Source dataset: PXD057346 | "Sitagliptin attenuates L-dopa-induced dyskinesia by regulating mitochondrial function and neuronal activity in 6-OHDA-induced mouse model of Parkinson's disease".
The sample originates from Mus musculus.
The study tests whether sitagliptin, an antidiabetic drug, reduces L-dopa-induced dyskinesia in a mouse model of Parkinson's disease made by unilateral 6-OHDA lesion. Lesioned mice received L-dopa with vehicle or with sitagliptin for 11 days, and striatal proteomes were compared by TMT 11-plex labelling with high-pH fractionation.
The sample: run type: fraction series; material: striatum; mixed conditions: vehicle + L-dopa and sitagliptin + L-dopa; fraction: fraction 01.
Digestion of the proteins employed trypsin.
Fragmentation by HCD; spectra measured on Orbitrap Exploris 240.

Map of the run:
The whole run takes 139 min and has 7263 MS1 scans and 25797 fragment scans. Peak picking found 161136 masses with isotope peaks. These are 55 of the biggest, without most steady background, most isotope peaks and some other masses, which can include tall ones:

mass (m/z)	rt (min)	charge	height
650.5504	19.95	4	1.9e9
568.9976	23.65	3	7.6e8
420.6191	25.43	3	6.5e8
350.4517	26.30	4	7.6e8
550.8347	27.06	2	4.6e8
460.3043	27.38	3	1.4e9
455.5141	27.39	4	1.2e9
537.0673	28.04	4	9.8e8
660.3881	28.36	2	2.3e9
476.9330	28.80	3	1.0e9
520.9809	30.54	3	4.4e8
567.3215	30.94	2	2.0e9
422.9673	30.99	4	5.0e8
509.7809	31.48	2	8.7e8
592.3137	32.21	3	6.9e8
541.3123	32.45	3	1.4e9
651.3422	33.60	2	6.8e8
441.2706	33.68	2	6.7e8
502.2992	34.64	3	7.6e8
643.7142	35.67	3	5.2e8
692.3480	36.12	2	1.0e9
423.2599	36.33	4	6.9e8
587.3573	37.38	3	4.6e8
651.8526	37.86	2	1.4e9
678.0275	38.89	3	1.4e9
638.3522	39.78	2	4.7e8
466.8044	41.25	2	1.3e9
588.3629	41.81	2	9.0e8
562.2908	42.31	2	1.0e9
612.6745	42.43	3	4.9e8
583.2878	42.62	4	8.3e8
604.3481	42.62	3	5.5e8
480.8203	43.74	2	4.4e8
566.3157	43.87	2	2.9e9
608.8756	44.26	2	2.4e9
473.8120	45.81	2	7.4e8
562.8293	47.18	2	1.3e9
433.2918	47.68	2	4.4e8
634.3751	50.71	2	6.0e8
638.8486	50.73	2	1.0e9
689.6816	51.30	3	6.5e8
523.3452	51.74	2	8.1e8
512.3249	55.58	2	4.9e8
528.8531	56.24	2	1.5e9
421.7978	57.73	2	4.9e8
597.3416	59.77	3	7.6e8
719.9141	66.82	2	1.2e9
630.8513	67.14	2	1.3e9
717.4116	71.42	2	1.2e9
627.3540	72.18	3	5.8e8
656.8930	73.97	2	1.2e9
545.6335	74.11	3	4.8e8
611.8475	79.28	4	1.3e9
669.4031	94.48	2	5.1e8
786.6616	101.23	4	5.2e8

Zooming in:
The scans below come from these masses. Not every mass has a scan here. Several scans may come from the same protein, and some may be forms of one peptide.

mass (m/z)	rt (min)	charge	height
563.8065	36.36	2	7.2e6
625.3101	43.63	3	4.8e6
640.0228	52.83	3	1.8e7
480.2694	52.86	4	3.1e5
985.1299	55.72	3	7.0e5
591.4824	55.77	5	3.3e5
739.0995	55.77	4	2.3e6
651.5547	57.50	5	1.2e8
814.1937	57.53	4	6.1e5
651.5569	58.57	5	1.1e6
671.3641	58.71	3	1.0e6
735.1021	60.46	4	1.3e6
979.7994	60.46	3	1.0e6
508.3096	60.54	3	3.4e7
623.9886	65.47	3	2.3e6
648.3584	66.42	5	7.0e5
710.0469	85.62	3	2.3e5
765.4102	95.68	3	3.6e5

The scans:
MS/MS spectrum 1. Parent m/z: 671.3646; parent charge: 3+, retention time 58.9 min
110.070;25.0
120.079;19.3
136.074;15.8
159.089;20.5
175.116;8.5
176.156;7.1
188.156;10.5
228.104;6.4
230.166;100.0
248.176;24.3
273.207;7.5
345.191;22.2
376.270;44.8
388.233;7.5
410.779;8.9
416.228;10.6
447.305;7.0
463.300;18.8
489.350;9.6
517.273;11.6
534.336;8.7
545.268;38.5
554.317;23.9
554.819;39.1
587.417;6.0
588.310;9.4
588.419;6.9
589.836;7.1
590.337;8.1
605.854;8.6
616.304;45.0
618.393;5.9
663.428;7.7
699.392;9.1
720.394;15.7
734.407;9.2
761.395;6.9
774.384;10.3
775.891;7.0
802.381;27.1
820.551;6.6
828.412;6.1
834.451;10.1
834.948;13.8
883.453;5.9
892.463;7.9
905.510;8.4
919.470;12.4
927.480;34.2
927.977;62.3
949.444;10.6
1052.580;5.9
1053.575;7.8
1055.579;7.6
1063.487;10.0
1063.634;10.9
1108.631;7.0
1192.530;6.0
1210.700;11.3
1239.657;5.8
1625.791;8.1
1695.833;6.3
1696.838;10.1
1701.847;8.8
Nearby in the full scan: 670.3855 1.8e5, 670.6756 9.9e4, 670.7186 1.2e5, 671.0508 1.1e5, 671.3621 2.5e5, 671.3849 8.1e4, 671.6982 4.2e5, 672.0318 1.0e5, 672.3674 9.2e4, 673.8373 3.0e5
Assigned peaks: 230.166 whole tag; 616.304 b4; 376.270 y1; 545.268 b3; 802.381 b5; 345.191 b1; 159.089 imm. W; 120.079 imm. F; 463.300 y2; 834.948 y10^2 M+1; 517.273 a3; 1210.700 y6; 1063.634 y5; 949.444 b6; 416.228 b2; 774.384 a5; 834.451 y10^2; 1063.487 b7; 588.310 a4; 734.407 y8^2; 410.779 y3^2; 605.854 y6^2; 388.233 a2; 820.551 y3; 1192.530 b8
Leading candidate: [TMT6plex]-DAEAWFNEK[TMT6plex]SK[TMT6plex], 0.99
Protein: Keratin, type I cytoskeletal 10 (KRT10, P13645, Homo sapiens) (or a close relative), a common contaminant

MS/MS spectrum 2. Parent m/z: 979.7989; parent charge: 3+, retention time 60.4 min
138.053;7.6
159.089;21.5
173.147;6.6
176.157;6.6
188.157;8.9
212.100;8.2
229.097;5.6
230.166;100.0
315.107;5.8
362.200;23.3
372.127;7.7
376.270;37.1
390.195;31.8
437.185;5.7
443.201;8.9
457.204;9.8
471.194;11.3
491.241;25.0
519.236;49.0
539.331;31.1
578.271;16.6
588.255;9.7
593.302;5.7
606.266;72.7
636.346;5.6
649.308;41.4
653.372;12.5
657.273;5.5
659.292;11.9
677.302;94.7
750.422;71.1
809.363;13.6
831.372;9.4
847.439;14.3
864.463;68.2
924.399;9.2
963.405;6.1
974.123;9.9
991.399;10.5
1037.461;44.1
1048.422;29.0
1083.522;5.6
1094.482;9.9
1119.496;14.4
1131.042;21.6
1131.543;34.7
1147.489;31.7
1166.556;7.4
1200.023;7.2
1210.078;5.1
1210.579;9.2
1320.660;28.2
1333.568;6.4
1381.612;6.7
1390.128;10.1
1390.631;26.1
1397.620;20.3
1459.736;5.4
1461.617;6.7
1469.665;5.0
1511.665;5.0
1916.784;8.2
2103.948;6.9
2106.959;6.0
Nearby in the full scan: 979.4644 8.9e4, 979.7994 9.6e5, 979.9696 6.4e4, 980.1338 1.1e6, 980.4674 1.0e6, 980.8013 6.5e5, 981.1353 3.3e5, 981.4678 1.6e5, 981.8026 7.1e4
Assigned peaks: 230.166 whole tag; 677.302 b4; 606.266 b3; 750.422 y4; 864.463 y5; 519.236 b2; 1037.461 b16^2; 649.308 a4; 376.270 y1; 1131.543 y17^2 M+1; 390.195 b1; 1147.489 b9; 539.331 y2; 1048.422 b8; 1320.660 y9; 491.241 a2; 362.200 a1; 1131.042 y17^2; 159.089 imm. W; 578.271 a3; 1119.496 a9; 847.439 y5-NH3; 809.363 b12^2; 653.372 y3; 659.292 b4-H2O; 471.194 int(PGC[Carbamidomethyl]GV); 991.399 b7; 974.123 p-NH3^3; 1094.482 b17^2; 457.204 int(PMID); 588.255 b3-H2O; 831.372 b6; 1210.579 y19^2 M+1; 212.100 int(NP); 372.127 int(PGC[Carbamidomethyl]G); 1166.556 y18^2; 1200.023 b19^2; 1461.617 b11; 1333.568 b10; 963.405 a7; 315.107 int(PGC[Carbamidomethyl]); 636.346 y3-NH3; 229.097 int(PM); 657.273 int(PGC[Carbamidomethyl]GVW); 1459.736 y10-NH3; 1210.078 y19^2
Leading candidate: [TMT6plex]-C[Carbamidomethyl]ESAPGC[Carbamidomethyl]GVWQRPMIDNPNYK[TMT6plex], 0.99
Protein: Calnexin (Canx, P35564)

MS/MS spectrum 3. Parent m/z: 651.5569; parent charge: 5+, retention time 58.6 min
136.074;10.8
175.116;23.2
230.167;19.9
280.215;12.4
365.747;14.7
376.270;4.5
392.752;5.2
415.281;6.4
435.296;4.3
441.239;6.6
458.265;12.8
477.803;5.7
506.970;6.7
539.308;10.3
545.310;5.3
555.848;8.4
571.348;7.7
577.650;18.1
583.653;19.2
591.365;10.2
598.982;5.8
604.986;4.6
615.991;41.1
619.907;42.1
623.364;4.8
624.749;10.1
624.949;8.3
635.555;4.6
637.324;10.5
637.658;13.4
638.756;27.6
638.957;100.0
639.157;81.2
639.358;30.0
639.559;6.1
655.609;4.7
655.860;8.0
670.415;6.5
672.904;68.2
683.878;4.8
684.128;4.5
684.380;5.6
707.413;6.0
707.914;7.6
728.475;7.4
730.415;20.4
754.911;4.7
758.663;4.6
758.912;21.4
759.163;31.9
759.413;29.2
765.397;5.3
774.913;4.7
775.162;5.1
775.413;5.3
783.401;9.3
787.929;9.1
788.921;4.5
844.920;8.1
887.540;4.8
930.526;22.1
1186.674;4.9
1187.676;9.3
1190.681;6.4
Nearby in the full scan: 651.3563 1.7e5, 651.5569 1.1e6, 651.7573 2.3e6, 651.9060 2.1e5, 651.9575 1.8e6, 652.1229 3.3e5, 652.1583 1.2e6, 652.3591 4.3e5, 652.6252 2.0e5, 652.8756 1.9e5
Assigned peaks: 638.957 p-CH4SO^5 M+1; 639.157 p-CH4SO^5 M+2; 672.904 y10^2; 615.991 y14^3; 639.358 p-CH4SO^5 M+3; 638.756 p-CH4SO^5; 175.116 y1; 930.526 y8; 730.415 y11^2; 230.167 whole tag; 637.658 b13^3 M+1; 458.265 y4; 136.074 imm. Y; 637.324 b13^3; 787.929 y12^2; 571.348 y5; 441.239 y4-NH3; 670.415 y6; 598.982 b12^3; 775.413 b15^3; 623.364 b8^2
Leading candidate: [TMT6plex]-K[TMT6plex]M[Oxidation]NLGVGAYRDDN[Deamidated]GK[TMT6plex]PYVLPSVR, 0.90
Protein: Aspartate aminotransferase, mitochondrial (Got2, P05202)

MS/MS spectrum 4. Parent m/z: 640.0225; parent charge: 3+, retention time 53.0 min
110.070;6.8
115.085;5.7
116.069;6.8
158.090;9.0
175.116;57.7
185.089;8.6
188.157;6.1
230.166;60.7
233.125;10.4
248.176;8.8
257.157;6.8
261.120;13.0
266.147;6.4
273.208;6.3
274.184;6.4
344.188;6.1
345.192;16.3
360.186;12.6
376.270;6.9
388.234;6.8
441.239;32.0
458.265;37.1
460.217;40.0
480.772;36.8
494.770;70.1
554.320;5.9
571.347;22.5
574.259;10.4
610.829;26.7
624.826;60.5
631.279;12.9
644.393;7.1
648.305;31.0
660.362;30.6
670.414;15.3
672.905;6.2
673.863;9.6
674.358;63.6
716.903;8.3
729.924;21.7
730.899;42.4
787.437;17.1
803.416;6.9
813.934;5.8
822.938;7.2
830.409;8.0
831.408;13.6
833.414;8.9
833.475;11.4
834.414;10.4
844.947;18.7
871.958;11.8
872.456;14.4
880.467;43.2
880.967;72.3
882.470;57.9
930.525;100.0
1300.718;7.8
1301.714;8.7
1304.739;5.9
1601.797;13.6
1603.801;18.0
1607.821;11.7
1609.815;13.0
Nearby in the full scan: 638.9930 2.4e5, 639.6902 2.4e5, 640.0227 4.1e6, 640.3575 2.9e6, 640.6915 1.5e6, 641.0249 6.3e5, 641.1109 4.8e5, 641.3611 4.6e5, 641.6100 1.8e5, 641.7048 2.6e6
Relative to scan 3, this peptide measures about 1335.70 Da lighter. The peaks in common include scan 3's y1, y4, y5, y6, y8 and y10^2.
Assigned peaks: 930.525 y8; 494.770 b5^2; 674.358 b8^2; 230.166 whole tag; 624.826 b7^2; 175.116 y1; 730.899 b9^2; 460.217 b2; 458.265 y4; 441.239 y4-NH3; 571.347 y5; 729.924 y11^2; 787.437 y12^2; 345.192 b1; 670.414 y6; 261.120 int(PY); 631.279 b4; 360.186 int(PYV); 833.475 y7; 574.259 b3; 233.125 int(PY-CO); 158.090 y1-NH3; 185.089 int(PS); 822.938 b11^2; 644.393 y9^2; 257.157 y2-NH3; 274.184 y2; 672.905 y10^2; 344.188 y3-NH3; 554.320 y5-NH3; 813.934 b11-H2O^2
Leading candidate: [TMT6plex]-DDNGK[TMT6plex]PYVLPSVR, 0.99
Protein: Aspartate aminotransferase, mitochondrial (Got2, P05202)

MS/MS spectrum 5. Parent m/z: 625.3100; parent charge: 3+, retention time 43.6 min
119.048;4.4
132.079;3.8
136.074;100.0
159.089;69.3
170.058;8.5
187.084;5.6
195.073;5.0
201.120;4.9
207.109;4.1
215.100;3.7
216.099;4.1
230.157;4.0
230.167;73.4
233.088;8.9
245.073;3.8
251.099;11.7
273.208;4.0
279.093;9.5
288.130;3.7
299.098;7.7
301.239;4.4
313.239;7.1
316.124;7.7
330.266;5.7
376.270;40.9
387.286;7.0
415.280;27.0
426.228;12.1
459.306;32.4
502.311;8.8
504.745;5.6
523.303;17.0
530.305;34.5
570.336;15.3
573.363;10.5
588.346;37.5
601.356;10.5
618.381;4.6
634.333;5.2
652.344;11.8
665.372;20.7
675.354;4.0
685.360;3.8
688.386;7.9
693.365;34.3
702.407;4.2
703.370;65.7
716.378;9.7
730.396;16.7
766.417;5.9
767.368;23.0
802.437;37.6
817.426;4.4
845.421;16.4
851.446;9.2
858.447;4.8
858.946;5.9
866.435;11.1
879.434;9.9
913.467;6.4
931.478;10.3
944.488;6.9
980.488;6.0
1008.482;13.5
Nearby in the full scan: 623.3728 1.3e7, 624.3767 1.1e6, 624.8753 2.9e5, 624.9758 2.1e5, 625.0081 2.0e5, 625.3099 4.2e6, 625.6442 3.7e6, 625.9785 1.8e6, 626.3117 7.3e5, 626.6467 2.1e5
Assigned peaks: 136.074 imm. Y; 230.167 whole tag; 159.089 imm. W; 703.370 y4-CH4SO; 376.270 y1; 802.437 y5-CH4SO; 588.346 y3-CH4SO; 530.305 int(DGK[TMT6plex]); 693.365 b4; 459.306 y2-CH4SO; 767.368 y4; 665.372 a4; 523.303 y2; 730.396 int(GK[TMT6plex]WE); 1008.482 b6; 652.344 y3; 251.099 a2; 866.435 y5; 601.356 int(GK[TMT6plex]W); 931.478 y6-CH4SO; 879.434 b5; 716.378 int(DGK[TMT6plex]W); 279.093 b2; 851.446 a5; 980.488 a6; 504.745 b6^2; 634.333 y3-H2O; 675.354 b4-H2O
Leading candidate: YDGK[TMT6plex]WEVDEM[Oxidation]K[TMT6plex], 0.99
Protein: Calnexin (Canx, P35564)

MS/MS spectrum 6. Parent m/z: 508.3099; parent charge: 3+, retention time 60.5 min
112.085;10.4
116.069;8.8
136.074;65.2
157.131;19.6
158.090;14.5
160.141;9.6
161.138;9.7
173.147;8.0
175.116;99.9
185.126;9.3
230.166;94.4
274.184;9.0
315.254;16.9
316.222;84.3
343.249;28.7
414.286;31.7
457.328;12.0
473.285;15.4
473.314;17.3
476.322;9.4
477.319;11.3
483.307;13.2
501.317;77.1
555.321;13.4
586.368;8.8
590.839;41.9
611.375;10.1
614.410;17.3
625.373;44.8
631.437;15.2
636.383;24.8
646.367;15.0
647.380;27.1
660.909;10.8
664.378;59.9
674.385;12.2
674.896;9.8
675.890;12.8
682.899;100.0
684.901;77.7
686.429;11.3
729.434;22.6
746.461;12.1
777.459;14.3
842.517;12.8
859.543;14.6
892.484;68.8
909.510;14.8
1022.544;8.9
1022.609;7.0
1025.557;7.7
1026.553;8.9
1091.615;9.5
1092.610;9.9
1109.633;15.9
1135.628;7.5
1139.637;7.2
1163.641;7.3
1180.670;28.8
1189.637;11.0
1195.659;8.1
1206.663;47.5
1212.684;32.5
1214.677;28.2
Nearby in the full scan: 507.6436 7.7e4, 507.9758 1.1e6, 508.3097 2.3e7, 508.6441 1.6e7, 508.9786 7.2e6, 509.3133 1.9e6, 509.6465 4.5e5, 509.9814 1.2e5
Assigned peaks: 175.116 y1; 230.166 whole tag; 316.222 y3^2; 501.317 b3; 892.484 b6; 136.074 imm. Y; 664.378 b4; 625.373 b7^2; 590.839 y8^2; 414.286 b2; 1180.670 y8; 343.249 b1; 636.383 a4; 729.434 y4-NH3; 614.410 y3-NH3; 315.254 a1; 1109.633 y7; 473.285 int(DK[TMT6plex]); 631.437 y3; 646.367 b4-H2O; 859.543 y5; 158.090 y1-NH3; 777.459 b5; 555.321 y7^2; 483.307 b3-H2O; 842.517 y5-NH3; 746.461 y4; 457.328 int(K[TMT6plex]V); 112.085 imm. R-NH3; 1092.610 y7-NH3; 274.184 y2; 586.368 int(LDK[TMT6plex]); 1163.641 y8-NH3; 1022.609 y6
Leading candidate: [TMT6plex]-LASYLDK[TMT6plex]VR, 0.99
Protein: Keratin, type I cytoskeletal 10 (KRT10, P13645, Homo sapiens) (or a close relative), a common contaminant

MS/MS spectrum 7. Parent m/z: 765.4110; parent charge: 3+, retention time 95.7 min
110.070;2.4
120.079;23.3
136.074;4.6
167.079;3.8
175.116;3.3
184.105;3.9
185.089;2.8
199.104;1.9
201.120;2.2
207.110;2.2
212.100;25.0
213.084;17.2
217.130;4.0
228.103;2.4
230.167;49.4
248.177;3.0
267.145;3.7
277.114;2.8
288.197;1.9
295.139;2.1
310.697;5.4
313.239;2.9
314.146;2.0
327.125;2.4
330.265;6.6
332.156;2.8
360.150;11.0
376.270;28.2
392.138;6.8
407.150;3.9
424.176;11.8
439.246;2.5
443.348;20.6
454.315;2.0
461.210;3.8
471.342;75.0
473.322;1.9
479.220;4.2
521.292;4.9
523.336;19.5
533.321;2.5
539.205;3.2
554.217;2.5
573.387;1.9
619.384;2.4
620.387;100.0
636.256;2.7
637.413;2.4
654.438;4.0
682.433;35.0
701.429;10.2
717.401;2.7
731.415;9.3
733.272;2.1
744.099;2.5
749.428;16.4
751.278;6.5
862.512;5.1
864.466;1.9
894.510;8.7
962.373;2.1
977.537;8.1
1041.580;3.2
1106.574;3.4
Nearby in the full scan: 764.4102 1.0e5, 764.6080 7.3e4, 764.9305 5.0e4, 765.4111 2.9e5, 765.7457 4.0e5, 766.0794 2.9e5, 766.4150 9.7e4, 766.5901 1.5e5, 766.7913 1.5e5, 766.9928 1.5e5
Assigned peaks: 620.387 y3; 471.342 b2; 230.167 whole tag; 682.433 b4; 376.270 y1; 212.100 int(PN); 120.079 imm. F; 443.348 a2; 523.336 y2; 213.084 int(PD); 749.428 y4; 424.176 int(PNPD); 360.150 int(PDF); 731.415 y4-H2O; 894.510 b6; 977.537 y6; 392.138 int(FED); 330.265 a1; 751.278 int(PDFFED); 310.697 y3^2; 862.512 y5; 521.292 b7^2; 654.438 a4; 184.105 int(PN-CO); 267.145 int(FF-CO); 1106.574 y7; 539.205 int(DFFE); 1041.580 b7; 277.114 int(FE); 185.089 int(PD-CO); 636.256 int(PDFFE); 439.246 b6-NH3^2; 327.125 int(NPD); 295.139 int(FF); 454.315 b2-NH3
Leading candidate: K[TMT6plex]IPNPDFFEDLEPFK[TMT6plex], 0.99
Protein: Calnexin (Canx, P35564)

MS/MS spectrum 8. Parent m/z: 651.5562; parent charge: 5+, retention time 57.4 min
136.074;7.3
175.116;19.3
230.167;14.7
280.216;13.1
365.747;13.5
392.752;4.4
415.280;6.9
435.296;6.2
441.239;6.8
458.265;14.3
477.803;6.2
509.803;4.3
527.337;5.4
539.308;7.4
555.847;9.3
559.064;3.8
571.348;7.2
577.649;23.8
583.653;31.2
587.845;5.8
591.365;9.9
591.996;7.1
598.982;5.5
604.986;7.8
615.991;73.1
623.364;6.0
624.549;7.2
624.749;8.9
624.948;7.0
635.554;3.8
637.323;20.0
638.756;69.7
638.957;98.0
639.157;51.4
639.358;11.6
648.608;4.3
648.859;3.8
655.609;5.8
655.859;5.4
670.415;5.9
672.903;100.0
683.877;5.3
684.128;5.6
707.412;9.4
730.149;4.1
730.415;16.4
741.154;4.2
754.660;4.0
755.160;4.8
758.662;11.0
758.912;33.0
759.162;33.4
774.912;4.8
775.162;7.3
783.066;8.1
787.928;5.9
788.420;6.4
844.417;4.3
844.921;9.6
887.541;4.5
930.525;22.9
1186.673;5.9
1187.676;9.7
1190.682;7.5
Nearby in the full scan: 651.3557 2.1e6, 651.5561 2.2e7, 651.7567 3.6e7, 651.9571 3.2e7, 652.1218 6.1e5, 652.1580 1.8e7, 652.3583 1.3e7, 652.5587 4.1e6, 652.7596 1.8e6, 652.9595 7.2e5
Same precursor as scan 3. Recurring here: scan 3's y4, y5, y6, y8, y10^2, y11^2, y12^2 and y14^3.
Assigned peaks: 672.903 y10^2; 638.957 p-CH4SO^5 M+1; 615.991 y14^3; 638.756 p-CH4SO^5; 639.157 p-CH4SO^5 M+2; 930.525 y8; 637.323 b13^3; 175.116 y1; 730.415 y11^2; 230.167 whole tag; 458.265 y4; 639.358 p-CH4SO^5 M+3; 136.074 imm. Y; 571.348 y5; 441.239 y4-NH3; 623.364 b8^2; 787.928 y12^2; 670.415 y6; 587.845 b7^2; 598.982 b12^3; 509.803 b5^2
Leading candidate: [TMT6plex]-K[TMT6plex]M[Oxidation]NLGVGAYRDDN[Deamidated]GK[TMT6plex]PYVLPSVR, 0.98
Protein: Aspartate aminotransferase, mitochondrial (Got2, P05202)

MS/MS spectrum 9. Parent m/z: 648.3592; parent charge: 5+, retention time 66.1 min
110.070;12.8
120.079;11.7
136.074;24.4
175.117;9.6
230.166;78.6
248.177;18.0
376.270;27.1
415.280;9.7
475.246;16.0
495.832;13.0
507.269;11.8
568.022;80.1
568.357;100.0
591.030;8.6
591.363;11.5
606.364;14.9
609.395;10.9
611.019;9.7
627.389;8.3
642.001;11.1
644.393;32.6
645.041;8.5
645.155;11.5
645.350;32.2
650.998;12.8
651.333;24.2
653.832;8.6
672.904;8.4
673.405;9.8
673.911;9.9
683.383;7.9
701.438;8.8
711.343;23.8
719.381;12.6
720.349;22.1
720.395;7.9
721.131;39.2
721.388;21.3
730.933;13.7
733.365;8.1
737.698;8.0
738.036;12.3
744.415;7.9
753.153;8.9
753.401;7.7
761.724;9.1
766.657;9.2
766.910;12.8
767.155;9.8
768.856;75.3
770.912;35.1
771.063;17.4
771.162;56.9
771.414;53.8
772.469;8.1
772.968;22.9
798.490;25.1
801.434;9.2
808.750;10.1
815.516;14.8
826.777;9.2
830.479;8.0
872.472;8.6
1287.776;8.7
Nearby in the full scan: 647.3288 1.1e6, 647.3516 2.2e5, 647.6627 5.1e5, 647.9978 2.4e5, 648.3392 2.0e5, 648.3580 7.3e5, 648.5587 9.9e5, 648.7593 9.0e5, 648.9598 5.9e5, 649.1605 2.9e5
Assigned peaks: 568.357 y11^3 M+1; 568.022 y11^3; 230.166 whole tag; 768.856 b12^2; 644.393 y9^2; 645.350 b4; 376.270 y1; 798.490 y5-NH3; 136.074 imm. Y; 651.333 b14^3 M+1; 711.343 b11^2; 475.246 b2; 606.364 y12^3; 815.516 y5; 650.998 b14^3; 738.036 b16^3 M+1; 801.434 b6; 701.438 y4-NH3; 1287.776 y9; 872.472 b7; 653.832 b10^2; 737.698 b16^3; 744.415 b5
Leading candidate: [TMT6plex]-MNLGVGAYRDDN[Deamidated]GK[TMT6plex]PYVLPSVRK[TMT6plex], 0.95
Protein: Aspartate aminotransferase, mitochondrial (Got2, P05202)

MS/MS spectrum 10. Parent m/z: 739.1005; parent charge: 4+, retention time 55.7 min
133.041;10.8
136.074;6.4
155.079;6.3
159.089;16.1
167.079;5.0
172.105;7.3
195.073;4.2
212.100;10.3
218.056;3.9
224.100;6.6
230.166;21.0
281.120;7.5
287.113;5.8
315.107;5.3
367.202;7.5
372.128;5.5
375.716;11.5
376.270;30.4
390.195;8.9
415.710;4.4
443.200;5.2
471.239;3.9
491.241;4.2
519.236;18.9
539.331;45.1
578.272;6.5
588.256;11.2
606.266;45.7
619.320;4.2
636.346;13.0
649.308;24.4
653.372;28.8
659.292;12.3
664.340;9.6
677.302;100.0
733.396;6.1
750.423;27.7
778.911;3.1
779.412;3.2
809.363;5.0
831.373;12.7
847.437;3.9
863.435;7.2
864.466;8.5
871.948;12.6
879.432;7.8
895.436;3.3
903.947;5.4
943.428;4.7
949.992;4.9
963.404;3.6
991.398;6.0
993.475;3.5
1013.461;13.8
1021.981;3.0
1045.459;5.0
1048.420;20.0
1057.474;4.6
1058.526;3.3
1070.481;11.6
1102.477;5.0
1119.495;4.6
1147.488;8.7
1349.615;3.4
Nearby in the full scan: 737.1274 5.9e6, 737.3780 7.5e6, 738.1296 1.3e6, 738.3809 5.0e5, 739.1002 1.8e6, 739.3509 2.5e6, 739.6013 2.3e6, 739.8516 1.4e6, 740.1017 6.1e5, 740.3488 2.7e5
Against scan 2, this peptide measures about 16.00 Da heavier. Shared peaks include that scan's b8, b9, b12^2, y1, y2, y3, y4 and y5. Moved by the same mass, divided by the ion's charge: that scan's b16^2 to 1045.459, b17^2 to 1102.477.
Assigned peaks: 677.302 b4; 606.266 b3; 539.331 y2; 376.270 y1; 653.372 y3; 750.423 y4; 649.308 a4; 230.166 whole tag; 1048.420 b8; 519.236 b2; 159.089 imm. W; 636.346 y3-NH3; 831.373 b6; 871.948 y12-CH4SO^2; 659.292 b4-H2O; 375.716 y4^2; 588.256 b3-H2O; 133.041 imm. C(cam); 212.100 int(NP); 390.195 b1; 1147.488 b9; 864.466 y5; 367.202 y4-NH3^2; 578.272 a3; 136.074 imm. Y; 155.079 int(PG); 733.396 y4-NH3; 991.398 b7; 372.128 int(PGC[Carbamidomethyl]G); 903.947 y12^2; 315.107 int(PGC[Carbamidomethyl]); 809.363 b12^2; 1102.477 b17^2; 1045.459 b16^2; 1119.495 a9; 491.241 a2; 218.056 int(GC[Carbamidomethyl]); 471.239 int(WQR); 847.437 y5-NH3; 963.404 a7; 895.436 y12-NH3^2
Leading candidate: [TMT6plex]-C[Carbamidomethyl]ESAPGC[Carbamidomethyl]GVWQRPM[Oxidation]IDNPNYK[TMT6plex], 0.99
Protein: Calnexin (Canx, P35564)

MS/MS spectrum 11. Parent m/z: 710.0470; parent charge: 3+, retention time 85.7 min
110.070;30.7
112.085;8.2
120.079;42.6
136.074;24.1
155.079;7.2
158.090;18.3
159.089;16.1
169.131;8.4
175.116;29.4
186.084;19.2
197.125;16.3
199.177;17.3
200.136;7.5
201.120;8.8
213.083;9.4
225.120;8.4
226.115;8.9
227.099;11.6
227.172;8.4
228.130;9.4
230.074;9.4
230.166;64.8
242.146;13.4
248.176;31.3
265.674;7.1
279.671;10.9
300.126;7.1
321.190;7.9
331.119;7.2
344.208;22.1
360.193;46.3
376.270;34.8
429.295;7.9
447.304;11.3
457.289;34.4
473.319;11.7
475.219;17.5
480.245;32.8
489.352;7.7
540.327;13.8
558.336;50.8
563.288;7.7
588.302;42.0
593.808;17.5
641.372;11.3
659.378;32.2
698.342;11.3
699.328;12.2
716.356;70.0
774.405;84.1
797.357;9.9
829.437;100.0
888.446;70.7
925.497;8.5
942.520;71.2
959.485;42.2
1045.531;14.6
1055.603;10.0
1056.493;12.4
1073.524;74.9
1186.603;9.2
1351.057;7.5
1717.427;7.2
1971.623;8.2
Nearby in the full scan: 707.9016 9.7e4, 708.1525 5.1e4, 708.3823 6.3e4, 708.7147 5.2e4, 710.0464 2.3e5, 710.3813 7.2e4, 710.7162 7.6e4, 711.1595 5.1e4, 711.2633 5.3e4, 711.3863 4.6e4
Assigned peaks: 829.437 y7; 774.405 b5; 1073.524 b8; 942.520 y8; 888.446 b6; 716.356 y6; 230.166 whole tag; 558.336 b3; 360.193 y3; 959.485 b7; 588.302 y5; 457.289 b2; 659.378 b4; 175.116 y1; 344.208 b1; 186.084 int(NA); 158.090 y1-NH3; 475.219 y4; 199.177 int(IL-CO); 1045.531 a8; 540.327 b3-H2O; 242.146 int(LQ); 1056.493 b8-NH3; 699.328 y6-NH3; 698.342 y6-H2O; 641.372 b4-H2O; 1055.603 y9; 230.074 int(DN); 228.130 int(NI); 1186.603 b9; 925.497 y8-NH3; 227.172 int(IL); 112.085 imm. R-NH3; 429.295 a2; 200.136 int(NI-CO); 331.119 int(TDN); 300.126 int(NAN)
Leading candidate: [TMT6plex]-NLTTDNANILLQIDNAR, 0.99
Protein: Keratin, type I cytoskeletal 10 (KRT10, P13645, Homo sapiens) (or a close relative), a common contaminant

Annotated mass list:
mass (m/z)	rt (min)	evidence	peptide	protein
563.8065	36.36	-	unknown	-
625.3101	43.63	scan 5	YDGK[TMT6plex]WEVDEM[Oxidation]K[TMT6plex]	Canx
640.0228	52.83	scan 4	[TMT6plex]-DDNGK[TMT6plex]PYVLPSVR	Got2
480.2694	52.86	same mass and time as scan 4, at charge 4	[TMT6plex]-DDNGK[TMT6plex]PYVLPSVR	Got2
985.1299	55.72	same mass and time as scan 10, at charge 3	[TMT6plex]-C[Carbamidomethyl]ESAPGC[Carbamidomethyl]GVWQRPM[Oxidation]IDNPNYK[TMT6plex]	Canx
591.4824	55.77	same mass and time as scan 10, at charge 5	[TMT6plex]-C[Carbamidomethyl]ESAPGC[Carbamidomethyl]GVWQRPM[Oxidation]IDNPNYK[TMT6plex]	Canx
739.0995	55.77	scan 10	[TMT6plex]-C[Carbamidomethyl]ESAPGC[Carbamidomethyl]GVWQRPM[Oxidation]IDNPNYK[TMT6plex]	Canx
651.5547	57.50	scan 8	[TMT6plex]-K[TMT6plex]M[Oxidation]NLGVGAYRDDN[Deamidated]GK[TMT6plex]PYVLPSVR	Got2
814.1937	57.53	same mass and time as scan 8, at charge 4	[TMT6plex]-K[TMT6plex]M[Oxidation]NLGVGAYRDDN[Deamidated]GK[TMT6plex]PYVLPSVR	Got2
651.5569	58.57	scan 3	[TMT6plex]-K[TMT6plex]M[Oxidation]NLGVGAYRDDN[Deamidated]GK[TMT6plex]PYVLPSVR	Got2
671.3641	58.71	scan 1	[TMT6plex]-DAEAWFNEK[TMT6plex]SK[TMT6plex]	KRT10 of Homo sapiens (or a close relative), a contaminant
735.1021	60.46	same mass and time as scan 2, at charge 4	[TMT6plex]-C[Carbamidomethyl]ESAPGC[Carbamidomethyl]GVWQRPMIDNPNYK[TMT6plex]	Canx
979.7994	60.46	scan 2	[TMT6plex]-C[Carbamidomethyl]ESAPGC[Carbamidomethyl]GVWQRPMIDNPNYK[TMT6plex]	Canx
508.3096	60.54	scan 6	[TMT6plex]-LASYLDK[TMT6plex]VR	KRT10 of Homo sapiens (or a close relative), a contaminant
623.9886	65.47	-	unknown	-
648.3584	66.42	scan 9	[TMT6plex]-MNLGVGAYRDDN[Deamidated]GK[TMT6plex]PYVLPSVRK[TMT6plex]	Got2
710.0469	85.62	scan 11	[TMT6plex]-NLTTDNANILLQIDNAR	KRT10 of Homo sapiens (or a close relative), a contaminant
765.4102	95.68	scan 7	K[TMT6plex]IPNPDFFEDLEPFK[TMT6plex]	Canx

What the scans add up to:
- Scans 1, 6 and 11: 3 peptides of Keratin, type I cytoskeletal 10 (KRT10, P13645, Homo sapiens), a common contaminant. These scans cover residues 157-165, 212-228 and 335-345 of its 584 residues. 1 of the peptides could also come from a close relative.
- Scans 2, 5, 7 and 10: 3 peptides of Calnexin (Canx, P35564). These scans cover residues 101-111, 361-381 and 402-416 of its 591 residues.
- Scans 3, 4, 8 and 9: 3 peptides of Aspartate aminotransferase, mitochondrial (Got2, P05202). These scans cover residues 59-82 of its 430 residues.